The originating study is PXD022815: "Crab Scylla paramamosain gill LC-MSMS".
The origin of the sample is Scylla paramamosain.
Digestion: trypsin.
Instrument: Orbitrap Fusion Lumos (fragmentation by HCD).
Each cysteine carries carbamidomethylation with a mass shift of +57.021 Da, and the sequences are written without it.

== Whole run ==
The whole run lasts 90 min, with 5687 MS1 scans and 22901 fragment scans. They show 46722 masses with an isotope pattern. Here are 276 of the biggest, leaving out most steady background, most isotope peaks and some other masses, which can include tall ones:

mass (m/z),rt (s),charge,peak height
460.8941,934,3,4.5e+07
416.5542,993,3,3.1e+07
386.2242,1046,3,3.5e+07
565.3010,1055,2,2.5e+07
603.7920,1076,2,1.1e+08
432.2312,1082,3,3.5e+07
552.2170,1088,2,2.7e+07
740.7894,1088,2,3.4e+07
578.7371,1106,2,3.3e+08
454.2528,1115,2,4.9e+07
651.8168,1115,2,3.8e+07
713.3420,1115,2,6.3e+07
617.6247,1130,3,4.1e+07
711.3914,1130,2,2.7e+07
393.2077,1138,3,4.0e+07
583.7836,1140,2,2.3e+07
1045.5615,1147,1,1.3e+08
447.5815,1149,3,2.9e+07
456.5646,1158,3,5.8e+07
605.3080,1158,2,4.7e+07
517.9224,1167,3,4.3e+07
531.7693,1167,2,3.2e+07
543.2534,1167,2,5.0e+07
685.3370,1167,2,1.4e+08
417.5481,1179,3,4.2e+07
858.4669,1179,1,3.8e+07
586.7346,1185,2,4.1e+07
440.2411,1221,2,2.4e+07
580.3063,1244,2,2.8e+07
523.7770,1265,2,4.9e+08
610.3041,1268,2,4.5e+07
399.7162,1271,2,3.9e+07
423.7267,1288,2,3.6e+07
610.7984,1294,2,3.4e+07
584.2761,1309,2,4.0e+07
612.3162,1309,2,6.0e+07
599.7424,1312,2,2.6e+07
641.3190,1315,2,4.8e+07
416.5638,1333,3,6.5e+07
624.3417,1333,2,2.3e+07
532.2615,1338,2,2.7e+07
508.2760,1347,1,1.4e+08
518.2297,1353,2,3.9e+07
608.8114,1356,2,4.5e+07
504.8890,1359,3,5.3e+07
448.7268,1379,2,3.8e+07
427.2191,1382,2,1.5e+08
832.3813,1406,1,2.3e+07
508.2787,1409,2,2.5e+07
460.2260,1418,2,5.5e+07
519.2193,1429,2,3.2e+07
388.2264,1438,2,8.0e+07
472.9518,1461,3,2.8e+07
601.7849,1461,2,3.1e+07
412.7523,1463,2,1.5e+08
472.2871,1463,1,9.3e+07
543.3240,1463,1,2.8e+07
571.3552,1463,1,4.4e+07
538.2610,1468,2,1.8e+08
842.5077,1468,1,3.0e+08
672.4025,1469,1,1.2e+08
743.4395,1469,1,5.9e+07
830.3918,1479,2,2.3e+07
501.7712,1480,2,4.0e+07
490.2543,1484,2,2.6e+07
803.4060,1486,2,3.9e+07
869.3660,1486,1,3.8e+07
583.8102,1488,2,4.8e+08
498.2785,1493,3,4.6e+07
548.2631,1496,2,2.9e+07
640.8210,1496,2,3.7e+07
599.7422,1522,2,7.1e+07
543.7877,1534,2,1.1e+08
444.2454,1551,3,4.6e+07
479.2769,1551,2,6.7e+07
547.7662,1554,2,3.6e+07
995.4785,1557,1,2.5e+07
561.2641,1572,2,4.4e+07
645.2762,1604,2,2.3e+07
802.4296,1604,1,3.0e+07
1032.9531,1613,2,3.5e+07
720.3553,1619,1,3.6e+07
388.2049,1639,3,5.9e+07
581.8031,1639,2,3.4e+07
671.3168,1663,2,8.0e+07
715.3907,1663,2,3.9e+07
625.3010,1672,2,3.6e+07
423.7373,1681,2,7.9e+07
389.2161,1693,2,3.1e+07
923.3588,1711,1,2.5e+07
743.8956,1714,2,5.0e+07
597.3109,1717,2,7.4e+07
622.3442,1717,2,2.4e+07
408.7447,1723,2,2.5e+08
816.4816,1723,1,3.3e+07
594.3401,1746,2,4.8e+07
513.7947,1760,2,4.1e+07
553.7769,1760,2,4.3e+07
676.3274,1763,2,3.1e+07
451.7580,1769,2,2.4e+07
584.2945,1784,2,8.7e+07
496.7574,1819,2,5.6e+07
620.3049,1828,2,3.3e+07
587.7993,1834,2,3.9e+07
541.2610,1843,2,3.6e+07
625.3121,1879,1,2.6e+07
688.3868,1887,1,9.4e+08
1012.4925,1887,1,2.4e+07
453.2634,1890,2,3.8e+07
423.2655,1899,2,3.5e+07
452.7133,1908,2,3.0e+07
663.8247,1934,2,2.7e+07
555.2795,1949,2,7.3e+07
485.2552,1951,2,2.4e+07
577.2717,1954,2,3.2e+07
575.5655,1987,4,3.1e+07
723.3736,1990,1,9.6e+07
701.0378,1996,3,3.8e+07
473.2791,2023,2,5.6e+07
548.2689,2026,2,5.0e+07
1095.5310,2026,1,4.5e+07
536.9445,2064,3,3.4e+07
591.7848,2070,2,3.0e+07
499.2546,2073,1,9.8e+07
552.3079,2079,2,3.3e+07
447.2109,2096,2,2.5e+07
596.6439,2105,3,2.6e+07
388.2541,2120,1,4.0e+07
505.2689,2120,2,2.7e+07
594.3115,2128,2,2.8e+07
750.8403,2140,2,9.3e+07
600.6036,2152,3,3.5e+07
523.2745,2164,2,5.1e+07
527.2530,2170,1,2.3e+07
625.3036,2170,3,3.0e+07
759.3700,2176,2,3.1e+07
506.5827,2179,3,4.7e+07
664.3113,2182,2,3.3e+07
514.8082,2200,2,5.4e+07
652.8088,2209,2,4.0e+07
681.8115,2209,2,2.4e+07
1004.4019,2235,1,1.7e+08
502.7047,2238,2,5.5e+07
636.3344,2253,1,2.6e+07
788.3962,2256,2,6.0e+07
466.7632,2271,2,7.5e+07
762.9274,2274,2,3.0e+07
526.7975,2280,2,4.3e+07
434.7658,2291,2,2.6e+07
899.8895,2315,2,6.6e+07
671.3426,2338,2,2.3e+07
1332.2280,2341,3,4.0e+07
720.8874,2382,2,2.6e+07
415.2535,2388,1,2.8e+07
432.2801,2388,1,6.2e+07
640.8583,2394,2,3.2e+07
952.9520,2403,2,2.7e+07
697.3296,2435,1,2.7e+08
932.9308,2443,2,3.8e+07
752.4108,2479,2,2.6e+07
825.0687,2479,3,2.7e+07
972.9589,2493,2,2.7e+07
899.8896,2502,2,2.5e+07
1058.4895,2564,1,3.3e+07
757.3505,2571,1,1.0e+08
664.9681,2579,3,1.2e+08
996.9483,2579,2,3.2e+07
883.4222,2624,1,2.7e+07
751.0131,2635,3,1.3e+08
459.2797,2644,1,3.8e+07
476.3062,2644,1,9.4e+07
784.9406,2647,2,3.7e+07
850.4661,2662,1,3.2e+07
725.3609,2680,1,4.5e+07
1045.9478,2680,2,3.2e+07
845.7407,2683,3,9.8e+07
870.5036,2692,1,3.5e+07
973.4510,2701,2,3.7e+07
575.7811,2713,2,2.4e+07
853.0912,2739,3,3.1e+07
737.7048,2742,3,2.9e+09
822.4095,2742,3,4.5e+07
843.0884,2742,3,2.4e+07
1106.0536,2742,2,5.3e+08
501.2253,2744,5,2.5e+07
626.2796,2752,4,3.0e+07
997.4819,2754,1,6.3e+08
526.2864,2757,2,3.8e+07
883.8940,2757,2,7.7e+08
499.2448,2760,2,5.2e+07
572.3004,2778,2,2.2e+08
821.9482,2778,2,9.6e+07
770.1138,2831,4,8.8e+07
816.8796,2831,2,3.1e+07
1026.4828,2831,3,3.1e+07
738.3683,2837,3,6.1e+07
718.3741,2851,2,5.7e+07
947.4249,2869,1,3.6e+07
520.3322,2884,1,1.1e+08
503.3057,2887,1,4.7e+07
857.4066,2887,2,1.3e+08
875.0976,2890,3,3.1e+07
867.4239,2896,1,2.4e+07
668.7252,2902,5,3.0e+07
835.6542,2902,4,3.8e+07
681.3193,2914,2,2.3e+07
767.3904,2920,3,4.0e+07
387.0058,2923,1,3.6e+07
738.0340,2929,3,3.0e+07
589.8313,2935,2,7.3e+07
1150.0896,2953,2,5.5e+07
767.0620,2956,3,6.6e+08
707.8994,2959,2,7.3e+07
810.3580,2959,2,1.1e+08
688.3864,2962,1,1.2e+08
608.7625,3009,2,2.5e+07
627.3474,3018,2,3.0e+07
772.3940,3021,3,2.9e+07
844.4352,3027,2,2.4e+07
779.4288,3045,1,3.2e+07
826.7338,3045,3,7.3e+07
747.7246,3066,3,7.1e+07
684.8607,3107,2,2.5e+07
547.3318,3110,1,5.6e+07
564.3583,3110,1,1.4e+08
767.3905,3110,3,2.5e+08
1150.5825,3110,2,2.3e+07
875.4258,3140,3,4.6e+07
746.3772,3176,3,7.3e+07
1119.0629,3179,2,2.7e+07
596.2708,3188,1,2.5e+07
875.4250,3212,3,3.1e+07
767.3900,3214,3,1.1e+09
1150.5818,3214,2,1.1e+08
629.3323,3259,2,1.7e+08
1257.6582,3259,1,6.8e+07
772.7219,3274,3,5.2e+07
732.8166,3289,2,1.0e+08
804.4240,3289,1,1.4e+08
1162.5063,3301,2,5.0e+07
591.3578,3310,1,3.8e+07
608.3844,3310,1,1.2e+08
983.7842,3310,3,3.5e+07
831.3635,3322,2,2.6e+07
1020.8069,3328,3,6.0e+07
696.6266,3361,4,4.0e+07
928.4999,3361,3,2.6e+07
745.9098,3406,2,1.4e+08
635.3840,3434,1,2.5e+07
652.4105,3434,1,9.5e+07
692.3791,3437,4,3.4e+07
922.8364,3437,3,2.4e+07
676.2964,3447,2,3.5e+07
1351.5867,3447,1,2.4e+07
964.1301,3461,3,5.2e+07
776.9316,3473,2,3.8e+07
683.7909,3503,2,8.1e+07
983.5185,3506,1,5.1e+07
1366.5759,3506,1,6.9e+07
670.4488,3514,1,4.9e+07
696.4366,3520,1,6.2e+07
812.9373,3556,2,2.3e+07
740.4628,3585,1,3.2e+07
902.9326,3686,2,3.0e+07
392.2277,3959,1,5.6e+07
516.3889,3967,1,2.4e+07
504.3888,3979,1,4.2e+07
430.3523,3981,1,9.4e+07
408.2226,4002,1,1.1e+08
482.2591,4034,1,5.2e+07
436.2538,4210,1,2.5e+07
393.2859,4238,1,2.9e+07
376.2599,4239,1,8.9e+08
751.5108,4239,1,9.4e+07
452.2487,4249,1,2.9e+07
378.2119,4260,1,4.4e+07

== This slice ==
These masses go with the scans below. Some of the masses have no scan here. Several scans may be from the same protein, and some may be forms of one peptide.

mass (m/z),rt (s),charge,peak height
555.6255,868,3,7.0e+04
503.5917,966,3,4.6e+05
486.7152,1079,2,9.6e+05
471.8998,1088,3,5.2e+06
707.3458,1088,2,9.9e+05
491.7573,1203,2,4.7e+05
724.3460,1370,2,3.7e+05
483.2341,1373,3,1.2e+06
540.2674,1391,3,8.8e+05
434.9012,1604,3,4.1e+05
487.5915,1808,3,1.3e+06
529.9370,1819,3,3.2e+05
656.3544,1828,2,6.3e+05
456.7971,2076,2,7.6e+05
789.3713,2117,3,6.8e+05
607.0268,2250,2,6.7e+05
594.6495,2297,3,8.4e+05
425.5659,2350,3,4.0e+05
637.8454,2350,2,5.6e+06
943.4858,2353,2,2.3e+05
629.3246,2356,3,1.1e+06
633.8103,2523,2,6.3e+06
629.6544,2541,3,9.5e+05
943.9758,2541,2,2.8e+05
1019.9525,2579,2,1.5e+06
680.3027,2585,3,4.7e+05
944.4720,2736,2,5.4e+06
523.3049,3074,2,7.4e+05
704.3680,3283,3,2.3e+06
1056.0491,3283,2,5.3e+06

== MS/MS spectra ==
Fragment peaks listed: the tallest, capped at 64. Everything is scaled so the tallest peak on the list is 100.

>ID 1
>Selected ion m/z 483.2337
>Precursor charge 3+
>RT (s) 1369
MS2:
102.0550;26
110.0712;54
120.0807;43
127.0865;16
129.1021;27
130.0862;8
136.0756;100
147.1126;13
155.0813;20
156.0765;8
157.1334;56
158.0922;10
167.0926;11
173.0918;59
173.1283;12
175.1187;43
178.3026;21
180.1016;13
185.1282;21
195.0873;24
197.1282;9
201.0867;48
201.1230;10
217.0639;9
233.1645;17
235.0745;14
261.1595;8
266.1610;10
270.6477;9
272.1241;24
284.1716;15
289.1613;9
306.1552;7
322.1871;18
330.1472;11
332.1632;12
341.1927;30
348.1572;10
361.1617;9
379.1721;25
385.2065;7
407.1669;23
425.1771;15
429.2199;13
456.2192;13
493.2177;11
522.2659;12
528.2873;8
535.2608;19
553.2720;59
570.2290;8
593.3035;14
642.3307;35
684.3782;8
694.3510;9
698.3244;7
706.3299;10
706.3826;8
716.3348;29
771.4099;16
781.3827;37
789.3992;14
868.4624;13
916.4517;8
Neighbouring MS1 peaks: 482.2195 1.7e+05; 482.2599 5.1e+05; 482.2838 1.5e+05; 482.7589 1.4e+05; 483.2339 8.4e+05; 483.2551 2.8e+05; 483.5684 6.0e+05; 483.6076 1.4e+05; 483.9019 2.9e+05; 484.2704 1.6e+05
Proposed peptide: AEAIM(ox)SIYPDGHK, probability 99%
Ion assignments: 102.0550 (immonium E), 110.0712 (immonium H), 129.1021 (y1-H2O), 130.0862 (y1-NH3), 136.0756 (immonium Y), 147.1126 (y1), 173.0918 (a2), 201.0867 (b2), 266.1610 (y2-H2O), 272.1241 (b3), 284.1716 (y2), 330.1472 (int. IM(ox)S-H2O), 332.1632 (int. AIM(ox)), 341.1927 (y3), 348.1572 (int. IM(ox)S), 385.2065 (b4), 407.1669 (int. PDGH), 456.2192 (y4), 535.2608 (y5-H2O), 553.2720 (y5), 698.3244 (y6-H2O), 716.3348 (y6), 916.4517 (y8)

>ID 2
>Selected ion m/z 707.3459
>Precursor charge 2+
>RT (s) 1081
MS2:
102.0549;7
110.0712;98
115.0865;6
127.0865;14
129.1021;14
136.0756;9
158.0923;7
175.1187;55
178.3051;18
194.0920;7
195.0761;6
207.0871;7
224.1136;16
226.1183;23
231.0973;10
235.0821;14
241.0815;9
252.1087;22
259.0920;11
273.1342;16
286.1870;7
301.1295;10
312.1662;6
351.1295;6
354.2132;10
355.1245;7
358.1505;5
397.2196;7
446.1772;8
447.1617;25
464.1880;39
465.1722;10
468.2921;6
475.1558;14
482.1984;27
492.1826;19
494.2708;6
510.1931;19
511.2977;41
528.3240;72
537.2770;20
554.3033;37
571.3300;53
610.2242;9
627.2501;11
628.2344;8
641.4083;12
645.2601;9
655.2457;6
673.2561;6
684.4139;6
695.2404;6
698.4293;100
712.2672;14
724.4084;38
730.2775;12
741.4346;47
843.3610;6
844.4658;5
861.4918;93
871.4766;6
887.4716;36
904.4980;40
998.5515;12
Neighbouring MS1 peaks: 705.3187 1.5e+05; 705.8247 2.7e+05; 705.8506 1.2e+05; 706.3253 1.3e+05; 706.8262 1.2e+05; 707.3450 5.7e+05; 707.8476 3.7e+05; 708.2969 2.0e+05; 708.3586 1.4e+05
Proposed peptide: EENHYGIPQK(carb)R, probability 85%
Ion assignments: 102.0549 (a1), 110.0712 (immonium H), 136.0756 (immonium Y), 158.0923 (y1-NH3), 175.1187 (y1), 224.1136 (int. NH-CO), 226.1183 (int. PQ), 231.0973 (a2), 241.0815 (b2-H2O), 252.1087 (int. NH), 259.0920 (b2), 273.1342 (int. HY-CO), 301.1295 (int. HY), 355.1245 (b3-H2O), 358.1505 (int. HYG), 397.2196 (int. PQK(carb)), 482.1984 (a4), 492.1826 (b4-H2O), 510.1931 (b4), 554.3033 (y4-NH3), 571.3300 (y4), 645.2601 (a5), 655.2457 (b5-H2O), 673.2561 (b5), 684.4139 (y5), 712.2672 (b6-H2O), 724.4084 (y6-NH3), 730.2775 (b6), 741.4346 (y6), 843.3610 (b7), 887.4716 (y7-NH3), 904.4980 (y7)

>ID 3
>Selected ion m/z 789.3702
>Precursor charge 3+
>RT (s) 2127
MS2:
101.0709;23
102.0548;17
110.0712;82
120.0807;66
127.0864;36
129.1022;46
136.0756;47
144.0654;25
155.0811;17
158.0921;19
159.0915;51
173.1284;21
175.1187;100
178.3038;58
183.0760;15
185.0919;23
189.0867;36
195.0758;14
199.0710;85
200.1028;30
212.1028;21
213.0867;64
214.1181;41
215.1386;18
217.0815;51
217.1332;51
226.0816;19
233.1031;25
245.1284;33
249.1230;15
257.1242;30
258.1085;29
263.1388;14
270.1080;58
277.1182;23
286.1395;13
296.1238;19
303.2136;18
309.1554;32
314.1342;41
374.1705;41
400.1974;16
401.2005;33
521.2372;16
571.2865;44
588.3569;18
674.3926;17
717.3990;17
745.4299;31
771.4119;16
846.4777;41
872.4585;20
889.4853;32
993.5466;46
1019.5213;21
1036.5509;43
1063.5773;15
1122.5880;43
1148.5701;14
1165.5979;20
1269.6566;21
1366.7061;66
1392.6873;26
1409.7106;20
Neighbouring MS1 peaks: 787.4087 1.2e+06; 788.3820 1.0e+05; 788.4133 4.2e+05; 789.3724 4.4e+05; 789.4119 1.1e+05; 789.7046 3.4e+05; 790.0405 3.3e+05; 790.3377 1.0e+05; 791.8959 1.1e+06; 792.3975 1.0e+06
Proposed peptide: DTAQNNPDTPFEFTAENK(carb)KR, probability 35%
Ion assignments: 101.0709 (immonium Q), 102.0548 (immonium E), 120.0807 (immonium F), 158.0921 (y1-NH3), 175.1187 (y1), 189.0867 (a2), 199.0710 (b2-H2O), 217.0815 (b2), 270.1080 (b3-H2O), 296.1238 (int. PDT-H2O), 303.2136 (y2), 314.1342 (int. PDT), 374.1705 (int. PFE), 521.2372 (int. PFEF), 588.3569 (y4), 717.3990 (y5), 771.4119 (y6-NH3), 872.4585 (y7-NH3), 889.4853 (y7), 1019.5213 (y8-NH3), 1036.5509 (y8), 1148.5701 (y9-NH3), 1165.5979 (y9), 1392.6873 (y11-NH3), 1409.7106 (y11)

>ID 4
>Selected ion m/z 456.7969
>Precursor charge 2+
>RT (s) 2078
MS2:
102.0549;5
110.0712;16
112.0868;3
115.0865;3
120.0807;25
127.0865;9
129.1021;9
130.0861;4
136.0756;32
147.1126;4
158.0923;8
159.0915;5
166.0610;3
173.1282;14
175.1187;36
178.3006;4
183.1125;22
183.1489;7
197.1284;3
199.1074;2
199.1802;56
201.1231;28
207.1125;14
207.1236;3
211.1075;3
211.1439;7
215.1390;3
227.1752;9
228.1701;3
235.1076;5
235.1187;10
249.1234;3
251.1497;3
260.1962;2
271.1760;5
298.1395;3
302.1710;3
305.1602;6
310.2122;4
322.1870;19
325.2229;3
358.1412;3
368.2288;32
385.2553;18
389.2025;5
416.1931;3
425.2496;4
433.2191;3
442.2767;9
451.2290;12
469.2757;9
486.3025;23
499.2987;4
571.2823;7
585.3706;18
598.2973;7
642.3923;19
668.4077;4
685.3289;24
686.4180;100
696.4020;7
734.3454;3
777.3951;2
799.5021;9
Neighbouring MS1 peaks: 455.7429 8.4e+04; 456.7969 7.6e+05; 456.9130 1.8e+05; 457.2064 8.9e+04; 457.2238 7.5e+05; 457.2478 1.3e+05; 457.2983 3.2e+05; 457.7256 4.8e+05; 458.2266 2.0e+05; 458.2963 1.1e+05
Proposed peptide: LITVTPLR, probability 99%
Ion assignments: 112.0868 (immonium R-NH3), 158.0923 (y1-NH3), 173.1282 (int. TV-CO), 175.1187 (y1), 183.1125 (int. TV-H2O), 183.1489 (int. PL-CO), 197.1284 (int. IT-H2O), 199.1074 (int. TP), 199.1802 (a2), 201.1231 (int. TV), 211.1439 (int. PL), 215.1390 (int. IT), 227.1752 (b2), 271.1760 (y2-NH3), 302.1710 (int. TVT), 310.2122 (b3-H2O), 368.2288 (y3-NH3), 385.2553 (y3), 469.2757 (y4-NH3), 486.3025 (y4), 585.3706 (y5), 668.4077 (y6-H2O), 686.4180 (y6), 799.5021 (y7)

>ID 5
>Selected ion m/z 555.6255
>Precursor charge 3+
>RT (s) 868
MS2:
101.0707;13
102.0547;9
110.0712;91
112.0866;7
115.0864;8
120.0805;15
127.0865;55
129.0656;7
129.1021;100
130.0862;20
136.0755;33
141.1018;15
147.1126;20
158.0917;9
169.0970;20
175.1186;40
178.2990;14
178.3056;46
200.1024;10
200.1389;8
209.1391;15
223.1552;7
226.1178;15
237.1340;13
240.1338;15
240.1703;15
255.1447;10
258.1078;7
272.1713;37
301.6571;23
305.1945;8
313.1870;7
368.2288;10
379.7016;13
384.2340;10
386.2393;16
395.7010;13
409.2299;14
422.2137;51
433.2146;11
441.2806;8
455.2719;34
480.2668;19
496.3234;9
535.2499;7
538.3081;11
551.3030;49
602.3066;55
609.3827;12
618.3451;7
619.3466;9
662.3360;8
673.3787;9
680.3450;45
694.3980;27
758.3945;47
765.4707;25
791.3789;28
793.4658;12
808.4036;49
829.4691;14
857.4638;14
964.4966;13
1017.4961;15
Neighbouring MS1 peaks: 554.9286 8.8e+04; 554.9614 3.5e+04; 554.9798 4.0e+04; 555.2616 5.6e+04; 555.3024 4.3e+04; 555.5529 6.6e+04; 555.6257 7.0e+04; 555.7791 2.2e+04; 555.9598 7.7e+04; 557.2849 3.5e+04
Proposed peptide: RVQAM(ox)VGVQEAAHPR, probability 99%
Ion assignments: 101.0707 (immonium Q), 102.0547 (immonium E), 110.0712 (immonium H), 112.0866 (immonium R-NH3), 120.0805 (b2-NH3^2), 158.0917 (y1-NH3), 175.1186 (y1), 200.1024 (int. QA), 255.1447 (y2-NH3), 258.1078 (int. QE), 272.1713 (y2), 301.6571 (b5^2), 379.7016 (b7^2), 384.2340 (b3), 395.7010 (y7-H2O^2), 409.2299 (y3), 455.2719 (b4), 480.2668 (y4), 538.3081 (b5-CH4SO), 551.3030 (y5), 602.3066 (b5), 662.3360 (y6-H2O), 680.3450 (y6), 694.3980 (b7-CH4SO), 758.3945 (b7), 791.3789 (y7-NH3), 793.4658 (b8-CH4SO), 808.4036 (y7), 829.4691 (a8), 857.4638 (b8), 964.4966 (y9)

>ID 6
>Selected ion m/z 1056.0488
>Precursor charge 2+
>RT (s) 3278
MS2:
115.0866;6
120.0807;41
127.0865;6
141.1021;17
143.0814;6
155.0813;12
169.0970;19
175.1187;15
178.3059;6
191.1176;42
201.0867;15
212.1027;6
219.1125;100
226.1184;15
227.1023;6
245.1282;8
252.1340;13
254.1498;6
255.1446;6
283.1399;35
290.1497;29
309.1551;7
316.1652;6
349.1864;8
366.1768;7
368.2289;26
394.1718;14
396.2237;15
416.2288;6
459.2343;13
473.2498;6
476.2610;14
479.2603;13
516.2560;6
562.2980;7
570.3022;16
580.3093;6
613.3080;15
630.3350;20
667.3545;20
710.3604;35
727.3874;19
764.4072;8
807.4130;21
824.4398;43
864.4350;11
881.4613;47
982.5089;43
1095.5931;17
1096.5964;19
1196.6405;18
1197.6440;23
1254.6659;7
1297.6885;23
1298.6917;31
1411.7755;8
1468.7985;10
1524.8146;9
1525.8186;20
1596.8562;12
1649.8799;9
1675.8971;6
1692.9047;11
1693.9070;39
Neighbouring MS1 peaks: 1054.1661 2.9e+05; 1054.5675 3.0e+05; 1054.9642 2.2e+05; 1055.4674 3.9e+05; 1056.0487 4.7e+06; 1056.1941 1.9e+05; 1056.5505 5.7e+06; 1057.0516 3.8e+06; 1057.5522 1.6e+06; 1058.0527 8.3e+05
Proposed peptide: FAAEPAGGLTTLTGPPPGPGFR, probability 99%
Ion assignments: 115.0866 (int. AA-CO), 120.0807 (immonium F), 127.0865 (int. GP-CO), 141.1021 (int. PA-CO), 143.0814 (int. AA), 155.0813 (int. GP), 169.0970 (int. PA), 175.1187 (y1), 191.1176 (a2), 201.0867 (int. AE), 212.1027 (int. GPG), 219.1125 (b2), 226.1184 (int. PAG), 227.1023 (int. EP), 252.1340 (int. GPP), 283.1399 (int. PAGG), 290.1497 (b3), 309.1551 (int. PGPG), 349.1864 (int. GPPP), 396.2237 (int. PAGGL), 459.2343 (y4-NH3), 476.2610 (y4), 516.2560 (y5-NH3), 613.3080 (y6-NH3), 630.3350 (y6), 710.3604 (y7-NH3), 727.3874 (y7), 807.4130 (y8-NH3), 824.4398 (y8), 864.4350 (y9-NH3), 881.4613 (y9), 982.5089 (y10), 1095.5931 (y11), 1096.5964 (y11 isotope), 1196.6405 (y12), 1197.6440 (y12 isotope), 1297.6885 (y13), 1298.6917 (y13 isotope), 1524.8146 (y16), 1692.9047 (y18)

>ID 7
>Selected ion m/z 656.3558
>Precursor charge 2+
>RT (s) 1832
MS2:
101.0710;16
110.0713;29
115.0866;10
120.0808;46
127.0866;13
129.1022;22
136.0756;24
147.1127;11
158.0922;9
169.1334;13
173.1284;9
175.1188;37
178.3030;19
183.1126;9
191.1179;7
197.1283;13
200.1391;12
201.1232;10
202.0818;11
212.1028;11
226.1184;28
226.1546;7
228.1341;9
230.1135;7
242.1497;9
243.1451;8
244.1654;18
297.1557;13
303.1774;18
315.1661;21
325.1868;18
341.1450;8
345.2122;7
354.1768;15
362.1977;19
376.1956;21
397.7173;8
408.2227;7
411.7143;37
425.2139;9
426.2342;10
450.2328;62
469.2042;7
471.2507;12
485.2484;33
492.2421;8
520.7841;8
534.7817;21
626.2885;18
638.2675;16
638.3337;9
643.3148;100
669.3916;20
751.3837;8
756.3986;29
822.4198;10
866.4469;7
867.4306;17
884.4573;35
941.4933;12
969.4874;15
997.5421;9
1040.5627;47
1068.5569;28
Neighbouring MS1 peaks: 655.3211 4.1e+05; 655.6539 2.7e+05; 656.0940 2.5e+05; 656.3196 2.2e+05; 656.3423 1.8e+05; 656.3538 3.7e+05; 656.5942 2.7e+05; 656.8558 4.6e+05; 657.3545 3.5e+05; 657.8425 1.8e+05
Proposed peptide: LSNIQLPGGEQR, probability 99%
Ion assignments: 101.0710 (immonium Q), 158.0922 (y1-NH3), 173.1284 (a2), 175.1188 (y1), 183.1126 (b2-H2O), 201.1232 (b2), 212.1028 (int. PGG), 297.1557 (b3-H2O), 303.1774 (y2), 315.1661 (b3), 325.1868 (int. LPGG), 341.1450 (int. PGGE), 469.2042 (int. PGGEQ), 626.2885 (y6-NH3), 643.3148 (y6), 669.3916 (b6), 756.3986 (y7), 866.4469 (y8-H2O), 867.4306 (y8-NH3), 884.4573 (y8), 997.5421 (y9)
Apparently also in the isolation window: VSSRPSHAFVPQQAFNQAPVQTPK (4+), giving 147.1127 (y1), 244.1654 (y2), 345.2122 (y3), 751.3837 (b7), 822.4198 (b8), 969.4874 (b9), 1068.5569 (b10)

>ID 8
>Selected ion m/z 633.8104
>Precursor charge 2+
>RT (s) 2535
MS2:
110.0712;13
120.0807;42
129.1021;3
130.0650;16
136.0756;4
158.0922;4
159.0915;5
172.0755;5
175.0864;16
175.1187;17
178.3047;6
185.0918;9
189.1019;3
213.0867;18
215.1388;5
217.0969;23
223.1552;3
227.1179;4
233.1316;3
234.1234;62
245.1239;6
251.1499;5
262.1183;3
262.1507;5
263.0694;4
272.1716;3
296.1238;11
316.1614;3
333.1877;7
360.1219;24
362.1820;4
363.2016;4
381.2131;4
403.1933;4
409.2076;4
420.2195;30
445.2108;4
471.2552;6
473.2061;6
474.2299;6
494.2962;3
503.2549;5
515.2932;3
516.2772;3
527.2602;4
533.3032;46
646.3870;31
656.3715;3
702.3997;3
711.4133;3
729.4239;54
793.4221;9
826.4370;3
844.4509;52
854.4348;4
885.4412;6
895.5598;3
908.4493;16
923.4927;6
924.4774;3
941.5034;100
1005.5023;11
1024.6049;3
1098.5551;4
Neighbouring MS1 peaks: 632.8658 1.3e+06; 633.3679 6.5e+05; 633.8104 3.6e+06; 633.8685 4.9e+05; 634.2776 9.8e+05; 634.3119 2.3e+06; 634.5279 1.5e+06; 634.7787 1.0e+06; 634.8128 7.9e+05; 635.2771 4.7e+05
Proposed peptide: NFPDM(ox)ILSASR, probability 99%
Ion assignments: 120.0807 (immonium F), 158.0922 (y1-NH3), 175.1187 (y1), 234.1234 (a2), 245.1239 (y2-NH3), 262.1183 (b2), 262.1507 (y2), 316.1614 (y3-NH3), 333.1877 (y3), 360.1219 (int. PDM(ox)), 403.1933 (y4-NH3), 420.2195 (y4), 471.2552 (y9-CH4SO^2), 473.2061 (int. PDM(ox)I), 503.2549 (y9^2), 515.2932 (y5-H2O), 516.2772 (y5-NH3), 533.3032 (y5), 646.3870 (y6), 729.4239 (y7-CH4SO), 793.4221 (y7), 844.4509 (y8-CH4SO), 908.4493 (y8), 941.5034 (y9-CH4SO), 1005.5023 (y9)

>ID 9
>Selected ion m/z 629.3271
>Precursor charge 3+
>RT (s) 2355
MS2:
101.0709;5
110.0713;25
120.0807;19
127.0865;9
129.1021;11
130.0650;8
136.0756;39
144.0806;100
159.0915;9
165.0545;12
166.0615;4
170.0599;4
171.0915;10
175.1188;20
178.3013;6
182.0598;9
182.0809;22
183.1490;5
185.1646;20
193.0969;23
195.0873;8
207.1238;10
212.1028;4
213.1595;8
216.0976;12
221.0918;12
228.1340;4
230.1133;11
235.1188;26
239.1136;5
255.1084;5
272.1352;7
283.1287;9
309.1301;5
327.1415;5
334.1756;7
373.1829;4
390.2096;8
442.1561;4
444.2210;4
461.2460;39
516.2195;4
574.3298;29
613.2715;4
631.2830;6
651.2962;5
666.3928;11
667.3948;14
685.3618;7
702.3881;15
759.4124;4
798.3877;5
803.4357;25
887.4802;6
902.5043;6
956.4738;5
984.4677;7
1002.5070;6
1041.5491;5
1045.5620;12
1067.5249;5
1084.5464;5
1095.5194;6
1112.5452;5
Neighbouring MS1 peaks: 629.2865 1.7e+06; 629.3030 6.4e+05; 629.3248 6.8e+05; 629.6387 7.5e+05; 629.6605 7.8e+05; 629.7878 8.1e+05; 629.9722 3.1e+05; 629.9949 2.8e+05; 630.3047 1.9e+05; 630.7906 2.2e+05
Proposed peptide: GYLVGHNGWVTQIATNR, probability 99%
Ion assignments: 101.0709 (immonium Q), 110.0713 (immonium H), 136.0756 (immonium Y), 159.0915 (immonium W), 175.1188 (y1), 193.0969 (a2), 221.0918 (b2), 272.1352 (y2-NH3), 309.1301 (int. GHN), 334.1756 (b3), 373.1829 (y3-NH3), 390.2096 (y3), 444.2210 (y4-NH3), 461.2460 (y4), 574.3298 (y5), 685.3618 (y6-NH3), 702.3881 (y6), 798.3877 (b8), 803.4357 (y7), 902.5043 (y8), 956.4738 (a9), 984.4677 (b9)

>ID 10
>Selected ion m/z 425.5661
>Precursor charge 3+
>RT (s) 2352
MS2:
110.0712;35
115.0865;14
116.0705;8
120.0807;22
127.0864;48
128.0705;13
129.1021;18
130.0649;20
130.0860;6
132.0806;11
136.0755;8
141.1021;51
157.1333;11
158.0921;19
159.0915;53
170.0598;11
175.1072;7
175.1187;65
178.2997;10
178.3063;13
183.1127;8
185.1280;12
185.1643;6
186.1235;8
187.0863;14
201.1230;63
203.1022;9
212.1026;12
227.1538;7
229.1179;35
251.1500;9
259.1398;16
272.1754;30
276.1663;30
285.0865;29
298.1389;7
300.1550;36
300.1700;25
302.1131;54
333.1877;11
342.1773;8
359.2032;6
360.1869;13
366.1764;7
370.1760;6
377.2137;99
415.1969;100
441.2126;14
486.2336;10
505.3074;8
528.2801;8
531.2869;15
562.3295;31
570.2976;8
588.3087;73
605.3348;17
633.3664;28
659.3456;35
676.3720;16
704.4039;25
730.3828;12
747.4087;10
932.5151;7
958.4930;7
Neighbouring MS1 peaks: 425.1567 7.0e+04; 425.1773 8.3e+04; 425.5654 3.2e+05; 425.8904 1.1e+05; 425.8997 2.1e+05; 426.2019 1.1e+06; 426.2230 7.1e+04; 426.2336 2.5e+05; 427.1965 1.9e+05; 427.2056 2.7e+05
Proposed peptide: LWDLAAGK(carb)TTR, probability 90%
Ion assignments: 157.1333 (int. LA-CO), 158.0921 (y1-NH3), 159.0915 (immonium W), 175.1072 (int. TT-CO), 175.1187 (y1), 185.1280 (int. LA), 201.1230 (int. DL-CO), 203.1022 (int. TT), 229.1179 (int. DL), 259.1398 (y2-NH3), 272.1754 (a2), 276.1663 (y2), 300.1550 (int. DLA), 300.1700 (b2), 302.1131 (int. WD), 359.2032 (y3-H2O), 360.1869 (y3-NH3), 377.2137 (y3), 415.1969 (b3), 486.2336 (int. WDLA), 528.2801 (b4), 531.2869 (y4-NH3), 588.3087 (y5-NH3), 605.3348 (y5), 659.3456 (y6-NH3), 676.3720 (y6), 730.3828 (y7-NH3), 747.4087 (y7), 958.4930 (y9-NH3)

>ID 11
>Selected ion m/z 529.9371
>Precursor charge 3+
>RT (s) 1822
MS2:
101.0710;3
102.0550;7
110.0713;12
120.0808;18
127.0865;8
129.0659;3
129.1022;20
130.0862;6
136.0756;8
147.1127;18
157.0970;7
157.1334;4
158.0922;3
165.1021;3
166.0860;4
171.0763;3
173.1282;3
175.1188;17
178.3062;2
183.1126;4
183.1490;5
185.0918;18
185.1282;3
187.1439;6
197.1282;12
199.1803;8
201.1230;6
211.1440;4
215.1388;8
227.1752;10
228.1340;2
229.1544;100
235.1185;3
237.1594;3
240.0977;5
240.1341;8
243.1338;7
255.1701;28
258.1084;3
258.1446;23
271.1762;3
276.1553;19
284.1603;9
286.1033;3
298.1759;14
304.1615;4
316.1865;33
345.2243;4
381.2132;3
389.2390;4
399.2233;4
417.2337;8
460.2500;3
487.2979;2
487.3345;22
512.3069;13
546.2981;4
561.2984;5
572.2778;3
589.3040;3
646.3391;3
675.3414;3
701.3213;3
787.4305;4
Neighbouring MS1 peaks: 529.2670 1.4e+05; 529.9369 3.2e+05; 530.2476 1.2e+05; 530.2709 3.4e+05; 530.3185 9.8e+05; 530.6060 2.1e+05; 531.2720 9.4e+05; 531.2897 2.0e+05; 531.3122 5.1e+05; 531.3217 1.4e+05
Proposed peptide: LIEQLDSAENK(carb)ER, probability 25%; or (carb)-LIEQLDSAENKER, probability 10%
Ion assignments (top candidate): 101.0710 (immonium Q), 102.0550 (immonium E), 158.0922 (y1-NH3), 175.1188 (y1), 199.1803 (a2), 227.1752 (b2), 304.1615 (y2), 572.2778 (y4-NH3), 589.3040 (y4), 701.3213 (y5-NH3)

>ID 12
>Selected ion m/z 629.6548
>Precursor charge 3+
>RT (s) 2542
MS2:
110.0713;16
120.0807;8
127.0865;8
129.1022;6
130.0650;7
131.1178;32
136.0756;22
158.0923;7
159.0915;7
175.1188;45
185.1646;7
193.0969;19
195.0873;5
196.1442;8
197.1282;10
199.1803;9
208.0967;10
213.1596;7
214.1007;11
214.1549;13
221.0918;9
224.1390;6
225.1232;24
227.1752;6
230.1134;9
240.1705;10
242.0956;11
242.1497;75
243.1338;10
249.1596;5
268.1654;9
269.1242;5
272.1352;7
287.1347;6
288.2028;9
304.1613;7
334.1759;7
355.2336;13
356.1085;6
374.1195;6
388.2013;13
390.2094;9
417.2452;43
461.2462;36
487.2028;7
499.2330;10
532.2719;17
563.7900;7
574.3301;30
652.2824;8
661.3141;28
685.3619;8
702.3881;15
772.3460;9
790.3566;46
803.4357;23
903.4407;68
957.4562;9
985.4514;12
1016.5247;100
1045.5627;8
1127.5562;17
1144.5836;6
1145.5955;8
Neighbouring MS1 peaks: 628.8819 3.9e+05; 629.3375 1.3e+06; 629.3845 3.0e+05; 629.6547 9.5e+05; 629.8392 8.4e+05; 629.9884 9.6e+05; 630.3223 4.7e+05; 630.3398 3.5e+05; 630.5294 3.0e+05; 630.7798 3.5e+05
Relative to scan 9, this peptide measures about 0.98 Da heavier. The peaks in common include that scan's b2, b3, y1, y3, y4, y5, y6 and y7. Moved by the same mass: that scan's b9 to 985.4514.
Proposed peptide: GYLVGHN(deam)GWVTQIATNR, probability 90%
Ion assignments: 110.0713 (immonium H), 136.0756 (immonium Y), 158.0923 (y1-NH3), 159.0915 (immonium W), 175.1188 (y1), 193.0969 (a2), 221.0918 (b2), 269.1242 (int. ATN-H2O), 272.1352 (y2-NH3), 287.1347 (int. ATN), 334.1759 (b3), 390.2094 (y3), 461.2462 (y4), 574.3301 (y5), 685.3619 (y6-NH3), 702.3881 (y6), 803.4357 (y7), 957.4562 (a9), 985.4514 (b9), 1145.5955 (y10)

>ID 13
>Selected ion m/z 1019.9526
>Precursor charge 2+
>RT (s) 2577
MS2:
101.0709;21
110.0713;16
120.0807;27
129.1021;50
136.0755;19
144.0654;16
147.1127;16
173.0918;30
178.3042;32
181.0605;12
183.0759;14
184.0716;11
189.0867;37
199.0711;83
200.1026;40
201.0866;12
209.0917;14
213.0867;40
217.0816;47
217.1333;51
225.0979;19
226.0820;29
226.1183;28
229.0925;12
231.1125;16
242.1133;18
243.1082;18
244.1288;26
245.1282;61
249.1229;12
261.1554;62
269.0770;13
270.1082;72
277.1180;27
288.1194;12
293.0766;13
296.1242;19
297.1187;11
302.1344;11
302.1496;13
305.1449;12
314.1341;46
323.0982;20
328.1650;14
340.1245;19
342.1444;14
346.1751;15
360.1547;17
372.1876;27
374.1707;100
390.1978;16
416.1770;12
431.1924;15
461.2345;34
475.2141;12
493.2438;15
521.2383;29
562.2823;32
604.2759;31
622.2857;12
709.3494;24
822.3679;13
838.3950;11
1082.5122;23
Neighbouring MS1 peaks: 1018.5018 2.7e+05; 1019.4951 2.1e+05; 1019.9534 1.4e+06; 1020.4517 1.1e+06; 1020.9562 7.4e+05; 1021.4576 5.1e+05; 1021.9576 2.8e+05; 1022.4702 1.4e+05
Proposed peptide: DTAQNNPDTPFEFTAENK, probability 99%
Ion assignments: 101.0709 (immonium Q), 120.0807 (immonium F), 129.1021 (y1-H2O), 147.1127 (y1), 189.0867 (a2), 199.0711 (b2-H2O), 217.0816 (b2), 244.1288 (y2-NH3), 261.1554 (y2), 270.1082 (b3-H2O), 288.1194 (b3), 296.1242 (int. PDT-H2O), 302.1344 (int. TAE), 314.1341 (int. PDT), 328.1650 (int. TPF-H2O), 346.1751 (int. TPF), 372.1876 (y3-H2O), 374.1707 (int. PFE), 390.1978 (y3), 416.1770 (b4), 461.2345 (y4), 521.2383 (int. PFEF), 562.2823 (y5), 622.2857 (int. PFEFT), 709.3494 (y6), 838.3950 (y7), 1082.5122 (y9)

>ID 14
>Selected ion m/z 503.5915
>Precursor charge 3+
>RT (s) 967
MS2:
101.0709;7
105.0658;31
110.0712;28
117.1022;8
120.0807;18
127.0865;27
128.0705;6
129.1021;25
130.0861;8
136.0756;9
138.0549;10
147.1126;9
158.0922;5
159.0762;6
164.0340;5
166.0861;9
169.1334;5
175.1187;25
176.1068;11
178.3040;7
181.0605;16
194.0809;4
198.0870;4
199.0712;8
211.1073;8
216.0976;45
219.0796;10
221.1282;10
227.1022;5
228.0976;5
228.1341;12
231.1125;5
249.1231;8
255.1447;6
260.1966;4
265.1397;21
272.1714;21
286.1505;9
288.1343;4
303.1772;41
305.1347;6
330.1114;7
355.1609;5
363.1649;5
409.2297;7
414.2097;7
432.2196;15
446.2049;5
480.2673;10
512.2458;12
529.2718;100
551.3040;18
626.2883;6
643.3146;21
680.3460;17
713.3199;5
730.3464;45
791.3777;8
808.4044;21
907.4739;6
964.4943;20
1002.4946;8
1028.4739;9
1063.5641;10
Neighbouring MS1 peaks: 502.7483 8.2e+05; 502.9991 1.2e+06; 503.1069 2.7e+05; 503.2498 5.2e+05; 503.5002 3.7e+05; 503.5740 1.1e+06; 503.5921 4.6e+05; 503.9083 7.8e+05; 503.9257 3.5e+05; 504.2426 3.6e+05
Relative to scan 5, the neutral mass is about 156.10 Da lighter. Shared peaks include scan 5's y1, y2, y3, y4, y5, y6, y7 and y9. Moved by the same mass: scan 5's b3 to 228.1341 (b2 here), b5 to 446.2049 (b4 here).
Proposed peptide: VQAM(ox)VGVQEAAHPR, probability 99%
Ion assignments: 101.0709 (immonium Q), 110.0712 (immonium H), 158.0922 (y1-NH3), 175.1187 (y1), 211.1073 (b2-NH3), 228.1341 (b2), 255.1447 (y2-NH3), 272.1714 (y2), 409.2297 (y3), 446.2049 (b4), 480.2673 (y4), 551.3040 (y5), 680.3460 (y6), 791.3777 (y7-NH3), 808.4044 (y7), 907.4739 (y8), 964.4943 (y9), 1063.5641 (y10)

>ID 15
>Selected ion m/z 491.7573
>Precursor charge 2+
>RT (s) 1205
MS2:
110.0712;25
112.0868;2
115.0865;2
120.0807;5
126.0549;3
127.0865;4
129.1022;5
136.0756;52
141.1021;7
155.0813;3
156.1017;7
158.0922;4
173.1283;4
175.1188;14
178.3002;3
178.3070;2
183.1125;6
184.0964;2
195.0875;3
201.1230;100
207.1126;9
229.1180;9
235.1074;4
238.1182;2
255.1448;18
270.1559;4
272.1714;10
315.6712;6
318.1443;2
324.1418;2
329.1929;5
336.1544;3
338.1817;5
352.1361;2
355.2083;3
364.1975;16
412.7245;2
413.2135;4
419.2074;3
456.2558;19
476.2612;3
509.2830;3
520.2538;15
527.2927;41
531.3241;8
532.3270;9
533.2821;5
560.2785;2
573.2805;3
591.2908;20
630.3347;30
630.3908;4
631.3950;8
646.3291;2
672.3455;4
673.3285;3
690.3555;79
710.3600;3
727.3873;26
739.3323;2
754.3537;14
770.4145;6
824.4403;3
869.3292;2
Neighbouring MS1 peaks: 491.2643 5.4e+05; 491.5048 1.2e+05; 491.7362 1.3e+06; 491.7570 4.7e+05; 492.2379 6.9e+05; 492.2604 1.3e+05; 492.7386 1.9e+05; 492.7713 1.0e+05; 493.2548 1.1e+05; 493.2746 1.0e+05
Relative to scan 6, the neutral mass is about 1128.58 Da lighter. The peaks in common include that scan's y1, y4, y6, y7 and y8.
Proposed peptide: TGPPPGPGFR, probability 99%
Ion assignments: 112.0868 (immonium R-NH3), 120.0807 (immonium F), 158.0922 (y1-NH3), 175.1188 (y1), 238.1182 (b3-H2O), 315.6712 (y6^2), 364.1975 (y7^2), 412.7245 (y8^2), 476.2612 (y4), 533.2821 (y5), 630.3347 (y6), 710.3600 (y7-NH3), 727.3873 (y7), 824.4403 (y8)

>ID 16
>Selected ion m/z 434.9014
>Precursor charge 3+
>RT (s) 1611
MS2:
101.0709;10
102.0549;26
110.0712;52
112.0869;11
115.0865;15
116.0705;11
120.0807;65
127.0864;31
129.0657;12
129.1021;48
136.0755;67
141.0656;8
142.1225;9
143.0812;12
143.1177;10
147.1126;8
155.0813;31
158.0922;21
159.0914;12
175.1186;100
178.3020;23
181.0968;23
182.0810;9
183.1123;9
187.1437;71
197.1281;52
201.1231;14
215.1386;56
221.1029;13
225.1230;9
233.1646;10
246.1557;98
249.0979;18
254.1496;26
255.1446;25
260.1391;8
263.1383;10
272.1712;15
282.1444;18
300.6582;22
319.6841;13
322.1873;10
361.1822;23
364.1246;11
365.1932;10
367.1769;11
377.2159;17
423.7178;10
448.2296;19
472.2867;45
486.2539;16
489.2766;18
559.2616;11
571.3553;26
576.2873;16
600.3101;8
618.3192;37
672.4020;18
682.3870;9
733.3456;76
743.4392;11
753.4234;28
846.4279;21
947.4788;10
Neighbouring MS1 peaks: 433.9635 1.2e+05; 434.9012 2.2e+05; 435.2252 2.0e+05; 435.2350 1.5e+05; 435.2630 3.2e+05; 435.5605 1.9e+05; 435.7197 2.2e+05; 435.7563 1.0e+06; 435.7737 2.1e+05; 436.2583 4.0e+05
Proposed peptide: ELLTLDEKDAR, probability 99%
Ion assignments: 102.0549 (a1), 112.0869 (immonium R-NH3), 158.0922 (y1-NH3), 175.1186 (y1), 181.0968 (y3^2), 215.1386 (a2), 225.1230 (b2-H2O), 246.1557 (y2), 300.6582 (y5-H2O^2), 361.1822 (y3), 367.1769 (y6^2), 423.7178 (y7^2), 486.2539 (int. LDEK), 489.2766 (y4), 600.3101 (y5-H2O), 618.3192 (y5), 733.3456 (y6), 846.4279 (y7), 947.4788 (y8)

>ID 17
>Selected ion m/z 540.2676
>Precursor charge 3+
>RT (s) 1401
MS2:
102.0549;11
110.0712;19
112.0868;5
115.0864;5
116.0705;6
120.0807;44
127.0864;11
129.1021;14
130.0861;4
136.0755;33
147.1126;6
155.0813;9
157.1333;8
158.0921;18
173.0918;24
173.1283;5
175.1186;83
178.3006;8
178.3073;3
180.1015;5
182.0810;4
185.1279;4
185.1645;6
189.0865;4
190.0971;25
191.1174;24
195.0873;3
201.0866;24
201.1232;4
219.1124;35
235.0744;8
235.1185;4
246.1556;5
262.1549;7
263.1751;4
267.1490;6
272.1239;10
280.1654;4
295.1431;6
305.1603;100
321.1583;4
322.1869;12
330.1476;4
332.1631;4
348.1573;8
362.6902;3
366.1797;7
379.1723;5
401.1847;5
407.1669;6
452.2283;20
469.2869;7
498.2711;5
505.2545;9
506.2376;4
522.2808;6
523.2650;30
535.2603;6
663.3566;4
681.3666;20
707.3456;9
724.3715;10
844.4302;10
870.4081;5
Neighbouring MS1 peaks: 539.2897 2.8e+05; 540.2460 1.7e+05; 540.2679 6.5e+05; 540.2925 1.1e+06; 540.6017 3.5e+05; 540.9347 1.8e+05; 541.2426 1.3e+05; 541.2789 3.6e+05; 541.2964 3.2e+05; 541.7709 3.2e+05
Proposed peptide: not identified

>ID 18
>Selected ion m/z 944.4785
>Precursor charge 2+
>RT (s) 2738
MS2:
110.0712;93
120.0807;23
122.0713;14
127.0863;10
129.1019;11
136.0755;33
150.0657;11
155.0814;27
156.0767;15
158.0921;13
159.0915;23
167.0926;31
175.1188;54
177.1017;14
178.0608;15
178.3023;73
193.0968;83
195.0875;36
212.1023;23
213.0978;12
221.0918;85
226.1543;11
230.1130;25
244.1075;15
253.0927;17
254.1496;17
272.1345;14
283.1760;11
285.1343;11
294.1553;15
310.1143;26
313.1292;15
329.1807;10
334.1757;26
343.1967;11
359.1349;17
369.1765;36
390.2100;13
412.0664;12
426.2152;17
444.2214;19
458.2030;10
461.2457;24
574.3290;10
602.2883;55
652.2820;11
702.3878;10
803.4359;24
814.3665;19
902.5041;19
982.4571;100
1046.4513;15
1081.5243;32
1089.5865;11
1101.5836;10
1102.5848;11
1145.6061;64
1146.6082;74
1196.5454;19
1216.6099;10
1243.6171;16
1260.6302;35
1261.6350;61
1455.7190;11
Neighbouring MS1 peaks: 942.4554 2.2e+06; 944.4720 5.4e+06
Proposed peptide: GYLVGHN(deam)GWVTQIATNR selected as M+1, probability 90%
Ion assignments: 110.0712 (immonium H), 136.0755 (immonium Y), 158.0921 (y1-NH3), 159.0915 (immonium W), 175.1188 (y1), 193.0968 (a2), 221.0918 (b2), 272.1345 (y2-NH3), 294.1553 (int. VGH), 310.1143 (int. GHN(deam)), 329.1807 (int. VTQ), 334.1757 (b3), 343.1967 (int. TQI), 359.1349 (int. N(deam)GW), 390.2100 (y3), 444.2214 (y4-NH3), 458.2030 (int. N(deam)GWV), 461.2457 (y4), 574.3290 (y5), 702.3878 (y6), 803.4359 (y7), 902.5041 (y8), 1145.6061 (y10), 1146.6082 (y10 isotope), 1260.6302 (y11), 1261.6350 (y11 isotope)

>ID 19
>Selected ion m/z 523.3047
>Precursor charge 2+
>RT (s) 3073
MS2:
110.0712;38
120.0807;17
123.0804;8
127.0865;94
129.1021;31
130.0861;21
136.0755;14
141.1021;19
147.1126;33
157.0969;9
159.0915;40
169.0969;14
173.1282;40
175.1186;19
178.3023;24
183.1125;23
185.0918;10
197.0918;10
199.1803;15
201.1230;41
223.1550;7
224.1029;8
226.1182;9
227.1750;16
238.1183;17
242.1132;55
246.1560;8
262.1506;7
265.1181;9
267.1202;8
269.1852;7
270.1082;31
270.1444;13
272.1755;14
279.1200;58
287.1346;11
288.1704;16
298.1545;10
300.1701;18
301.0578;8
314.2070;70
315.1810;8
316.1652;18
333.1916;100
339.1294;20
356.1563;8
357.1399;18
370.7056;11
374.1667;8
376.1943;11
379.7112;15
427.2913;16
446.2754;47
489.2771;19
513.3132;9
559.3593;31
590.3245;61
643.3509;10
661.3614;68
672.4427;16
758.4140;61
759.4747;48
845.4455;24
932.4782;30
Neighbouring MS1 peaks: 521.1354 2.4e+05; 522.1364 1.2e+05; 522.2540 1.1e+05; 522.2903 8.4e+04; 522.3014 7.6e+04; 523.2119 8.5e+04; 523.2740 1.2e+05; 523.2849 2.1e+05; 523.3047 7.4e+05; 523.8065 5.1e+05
Proposed peptide: DK(carb)SLILWK, probability 90%
Ion assignments: 129.1021 (y1-H2O), 130.0861 (y1-NH3), 147.1126 (y1), 159.0915 (immonium W), 270.1082 (b2-NH3), 287.1346 (b2), 314.2070 (int. SLI), 315.1810 (y2-H2O), 316.1652 (y2-NH3), 333.1916 (y2), 356.1563 (b3-H2O), 357.1399 (b3-NH3), 374.1667 (b3), 427.2913 (int. SLIL), 446.2754 (y3), 559.3593 (y4), 672.4427 (y5), 759.4747 (y6)

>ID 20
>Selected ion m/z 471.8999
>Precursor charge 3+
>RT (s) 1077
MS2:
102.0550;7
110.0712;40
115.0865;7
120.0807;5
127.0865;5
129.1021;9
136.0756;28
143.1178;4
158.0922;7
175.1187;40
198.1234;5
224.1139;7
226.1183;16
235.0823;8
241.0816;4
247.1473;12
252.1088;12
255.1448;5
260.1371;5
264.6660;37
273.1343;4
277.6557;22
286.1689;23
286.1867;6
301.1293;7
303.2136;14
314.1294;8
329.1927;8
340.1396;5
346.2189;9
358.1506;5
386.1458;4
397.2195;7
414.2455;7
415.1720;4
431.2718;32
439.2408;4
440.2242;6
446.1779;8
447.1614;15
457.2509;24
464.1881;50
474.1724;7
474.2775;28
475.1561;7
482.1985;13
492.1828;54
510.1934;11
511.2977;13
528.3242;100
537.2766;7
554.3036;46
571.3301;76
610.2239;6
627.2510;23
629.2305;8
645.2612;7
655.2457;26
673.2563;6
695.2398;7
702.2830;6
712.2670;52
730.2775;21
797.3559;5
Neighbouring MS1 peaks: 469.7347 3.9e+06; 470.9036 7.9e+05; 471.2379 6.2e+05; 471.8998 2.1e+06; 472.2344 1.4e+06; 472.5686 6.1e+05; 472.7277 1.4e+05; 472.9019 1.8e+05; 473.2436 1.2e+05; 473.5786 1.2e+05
The same neutral mass as scan 2, at another charge and at about the same time. Shared peaks include scan 2's b4, b5, b6, y1 and y4.
Proposed peptide: EENHYGIPQK(carb)R, probability 90%
Ion assignments: 102.0550 (a1), 110.0712 (immonium H), 136.0756 (immonium Y), 158.0922 (y1-NH3), 175.1187 (y1), 198.1234 (int. PQ-CO), 224.1139 (int. NH-CO), 226.1183 (int. PQ), 241.0816 (b2-H2O), 252.1088 (int. NH), 273.1343 (int. HY-CO), 277.6557 (y4-NH3^2), 286.1689 (y4^2), 301.1293 (int. HY), 329.1927 (y2-NH3), 346.2189 (y2), 358.1506 (int. HYG), 397.2195 (int. PQK(carb)), 415.1720 (int. NHY), 457.2509 (y3-NH3), 474.2775 (y3), 482.1985 (a4), 492.1828 (b4-H2O), 510.1934 (b4), 554.3036 (y4-NH3), 571.3301 (y4), 645.2612 (a5), 655.2457 (b5-H2O), 673.2563 (b5), 702.2830 (a6), 712.2670 (b6-H2O), 730.2775 (b6)

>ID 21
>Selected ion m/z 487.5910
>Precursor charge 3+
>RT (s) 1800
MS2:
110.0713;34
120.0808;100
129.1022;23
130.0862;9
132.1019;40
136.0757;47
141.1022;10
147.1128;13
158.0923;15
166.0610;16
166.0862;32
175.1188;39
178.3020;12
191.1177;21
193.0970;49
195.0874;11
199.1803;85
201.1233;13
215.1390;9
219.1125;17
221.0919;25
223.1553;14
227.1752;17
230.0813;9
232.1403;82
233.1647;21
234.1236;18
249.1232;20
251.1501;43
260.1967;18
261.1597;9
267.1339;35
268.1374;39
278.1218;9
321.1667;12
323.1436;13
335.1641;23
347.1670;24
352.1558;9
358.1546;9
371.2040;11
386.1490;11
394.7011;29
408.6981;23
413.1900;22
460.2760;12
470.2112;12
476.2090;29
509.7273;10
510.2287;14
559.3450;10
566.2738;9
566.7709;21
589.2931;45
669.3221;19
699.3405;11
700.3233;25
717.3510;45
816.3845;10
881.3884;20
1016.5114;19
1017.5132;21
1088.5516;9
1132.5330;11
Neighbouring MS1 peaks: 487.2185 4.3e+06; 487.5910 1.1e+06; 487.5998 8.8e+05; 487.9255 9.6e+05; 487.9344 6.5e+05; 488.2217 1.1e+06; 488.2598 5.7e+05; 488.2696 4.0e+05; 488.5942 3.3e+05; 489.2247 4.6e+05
Proposed peptide: LHGHSHFISDVVL, probability 98%
Ion assignments: 110.0713 (immonium H), 120.0808 (immonium F), 132.1019 (y1), 223.1553 (a2), 251.1501 (b2), 335.1641 (b6^2), 408.6981 (b7^2), 566.2738 (b10^2), 669.3221 (b6), 816.3845 (b7), 1016.5114 (b9), 1017.5132 (b9 isotope)

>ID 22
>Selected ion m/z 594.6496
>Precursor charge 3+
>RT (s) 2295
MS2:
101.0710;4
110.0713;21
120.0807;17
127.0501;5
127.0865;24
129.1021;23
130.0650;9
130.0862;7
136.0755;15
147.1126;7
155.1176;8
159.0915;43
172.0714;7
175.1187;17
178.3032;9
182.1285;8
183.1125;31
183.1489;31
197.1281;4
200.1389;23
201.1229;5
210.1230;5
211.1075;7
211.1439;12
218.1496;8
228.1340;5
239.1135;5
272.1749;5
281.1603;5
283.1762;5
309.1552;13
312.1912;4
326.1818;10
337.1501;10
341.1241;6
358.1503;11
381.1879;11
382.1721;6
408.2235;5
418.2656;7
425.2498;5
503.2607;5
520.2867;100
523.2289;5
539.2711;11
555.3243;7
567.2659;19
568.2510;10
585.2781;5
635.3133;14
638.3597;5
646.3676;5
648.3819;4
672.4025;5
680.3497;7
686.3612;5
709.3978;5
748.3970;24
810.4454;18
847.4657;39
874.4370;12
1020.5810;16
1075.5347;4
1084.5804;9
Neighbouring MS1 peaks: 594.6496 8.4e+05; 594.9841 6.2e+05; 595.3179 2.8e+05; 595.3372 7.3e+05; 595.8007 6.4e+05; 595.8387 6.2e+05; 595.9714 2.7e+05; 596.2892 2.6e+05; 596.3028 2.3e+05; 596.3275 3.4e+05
Proposed peptide: QVGNWLPITAM(ox)HTVAK, probability 99%
Ion assignments: 101.0710 (a1), 110.0713 (immonium H), 129.1021 (y1-H2O), 130.0862 (y1-NH3), 147.1126 (y1), 159.0915 (immonium W), 200.1389 (a2), 201.1229 (y2-NH3), 210.1230 (b2-H2O), 211.1075 (b2-NH3), 218.1496 (y2), 228.1340 (b2), 312.1912 (int. PIT), 358.1503 (int. GNW), 381.1879 (b4-H2O), 382.1721 (b4-NH3), 418.2656 (y4), 555.3243 (y5), 567.2659 (b5-H2O), 568.2510 (b5-NH3), 585.2781 (b5), 638.3597 (y6-CH4SO), 680.3497 (b6-H2O), 709.3978 (y7-CH4SO), 810.4454 (y8-CH4SO), 874.4370 (y8), 1020.5810 (y10-CH4SO), 1084.5804 (y10)

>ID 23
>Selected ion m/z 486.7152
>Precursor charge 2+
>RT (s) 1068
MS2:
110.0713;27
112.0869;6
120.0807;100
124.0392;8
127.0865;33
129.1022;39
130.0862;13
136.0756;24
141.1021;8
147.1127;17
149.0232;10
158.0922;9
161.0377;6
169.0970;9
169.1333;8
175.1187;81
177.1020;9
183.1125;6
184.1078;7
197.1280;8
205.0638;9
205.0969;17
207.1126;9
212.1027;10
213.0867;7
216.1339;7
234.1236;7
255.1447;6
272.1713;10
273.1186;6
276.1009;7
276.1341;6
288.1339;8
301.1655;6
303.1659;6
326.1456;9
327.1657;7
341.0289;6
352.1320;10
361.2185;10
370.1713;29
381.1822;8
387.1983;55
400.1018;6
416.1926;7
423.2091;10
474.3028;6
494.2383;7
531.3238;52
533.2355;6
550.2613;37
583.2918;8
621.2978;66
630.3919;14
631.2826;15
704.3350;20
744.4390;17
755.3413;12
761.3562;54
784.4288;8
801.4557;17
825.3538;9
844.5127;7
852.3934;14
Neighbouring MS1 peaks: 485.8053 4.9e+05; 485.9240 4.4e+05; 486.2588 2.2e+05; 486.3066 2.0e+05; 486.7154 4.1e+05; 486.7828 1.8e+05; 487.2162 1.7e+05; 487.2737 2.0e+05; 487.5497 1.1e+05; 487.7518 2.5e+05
Proposed peptide: FGM(ox)AYPDR, probability 99%
Ion assignments: 112.0869 (immonium R-NH3), 120.0807 (immonium F), 136.0756 (immonium Y), 158.0922 (y1-NH3), 175.1187 (y1), 177.1020 (a2), 205.0638 (int. GM(ox)), 205.0969 (b2), 213.0867 (int. PD), 273.1186 (y2-NH3), 276.1009 (int. GM(ox)A), 288.1339 (b3-CH4SO), 352.1320 (b3), 370.1713 (y3-NH3), 387.1983 (y3), 533.2355 (y4-NH3), 550.2613 (y4), 621.2978 (y5), 704.3350 (y6-CH4SO), 761.3562 (y7-CH4SO), 825.3538 (y7)

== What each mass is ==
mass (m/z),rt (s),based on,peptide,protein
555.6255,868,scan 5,RVQAM(ox)VGVQEAAHPR,S1 motif domain-containing protein (A0AAW0UK70)
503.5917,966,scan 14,VQAM(ox)VGVQEAAHPR,S1 motif domain-containing protein (A0AAW0UK70)
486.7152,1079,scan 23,FGM(ox)AYPDR,N-myc downstream regulated (A0AAW0UAY8)
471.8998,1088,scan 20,EENHYGIPQK(carb)R,Small ribosomal subunit protein RACK1 (A0A068CA57)
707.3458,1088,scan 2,EENHYGIPQK(carb)R,Small ribosomal subunit protein RACK1 (A0A068CA57)
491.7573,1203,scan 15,TGPPPGPGFR,Uncharacterized protein (A0AAW0SVY5)
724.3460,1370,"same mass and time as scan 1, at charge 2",AEAIM(ox)SIYPDGHK,Uncharacterized protein (A0AAW0SVY5)
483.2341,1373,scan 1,AEAIM(ox)SIYPDGHK,Uncharacterized protein (A0AAW0SVY5)
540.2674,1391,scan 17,unlabelled,-
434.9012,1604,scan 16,ELLTLDEKDAR,Small ribosomal subunit protein uS4 (A0AAW0TY12)
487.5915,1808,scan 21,LHGHSHFISDVVL,Small ribosomal subunit protein RACK1 (A0A068CA57)
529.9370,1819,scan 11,LIEQLDSAENK(carb)ER (only a guess),"N-myc downstream regulated (A0AAW0UAY8), if the peptide is right"
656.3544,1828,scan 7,LSNIQLPGGEQR,S1 motif domain-containing protein (A0AAW0UK70)
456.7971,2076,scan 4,LITVTPLR,S1 motif domain-containing protein (A0AAW0UK70)
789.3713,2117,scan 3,DTAQNNPDTPFEFTAENK(carb)KR (only a guess),"Uncharacterized protein (A0AAW0SVY5), if the peptide is right"
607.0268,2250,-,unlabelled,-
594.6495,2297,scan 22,QVGNWLPITAM(ox)HTVAK,Uncharacterized protein (A0AAW0SVY5)
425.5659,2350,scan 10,LWDLAAGK(carb)TTR,Small ribosomal subunit protein RACK1 (A0A068CA57)
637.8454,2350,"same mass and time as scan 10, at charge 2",LWDLAAGK(carb)TTR,Small ribosomal subunit protein RACK1 (A0A068CA57)
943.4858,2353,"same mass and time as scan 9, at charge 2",GYLVGHNGWVTQIATNR,Small ribosomal subunit protein RACK1 (A0A068CA57)
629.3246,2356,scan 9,GYLVGHNGWVTQIATNR,Small ribosomal subunit protein RACK1 (A0A068CA57)
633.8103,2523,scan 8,NFPDM(ox)ILSASR,Small ribosomal subunit protein RACK1 (A0A068CA57)
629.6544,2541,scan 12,GYLVGHN(deam)GWVTQIATNR,Small ribosomal subunit protein RACK1 (A0A068CA57)
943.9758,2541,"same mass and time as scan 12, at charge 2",GYLVGHN(deam)GWVTQIATNR,Small ribosomal subunit protein RACK1 (A0A068CA57)
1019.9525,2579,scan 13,DTAQNNPDTPFEFTAENK,Uncharacterized protein (A0AAW0SVY5)
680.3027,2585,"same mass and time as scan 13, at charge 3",DTAQNNPDTPFEFTAENK,Uncharacterized protein (A0AAW0SVY5)
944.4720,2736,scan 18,GYLVGHN(deam)GWVTQIATNR selected as M+1,Small ribosomal subunit protein RACK1 (A0A068CA57)
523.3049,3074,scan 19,DK(carb)SLILWK,Small ribosomal subunit protein RACK1 (A0A068CA57)
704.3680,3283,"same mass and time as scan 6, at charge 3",FAAEPAGGLTTLTGPPPGPGFR,Uncharacterized protein (A0AAW0SVY5)
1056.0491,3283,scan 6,FAAEPAGGLTTLTGPPPGPGFR,Uncharacterized protein (A0AAW0SVY5)

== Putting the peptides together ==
- Scans 1, 6, 13, 15 and 22: 5 peptides of Uncharacterized protein (O3P69_019454, A0AAW0SVY5). These scans cover residues 37-54, 57-69, 83-98 and 218-239 of its 244 residues. Scan 3 may belong here too.
- Scans 2, 8, 9, 10, 12, 18, 19, 20 and 21: 6 peptides of Small ribosomal subunit protein RACK1 (O3P69_009504, A0A068CA57). These scans cover residues 9-44, 48-71 and 89-99 of its 318 residues.
- Scans 4, 5, 7 and 14: 4 peptides of S1 motif domain-containing protein (O3P69_003264, A0AAW0UK70). These scans cover residues 26-40, 81-88 and 125-136 of its 305 residues.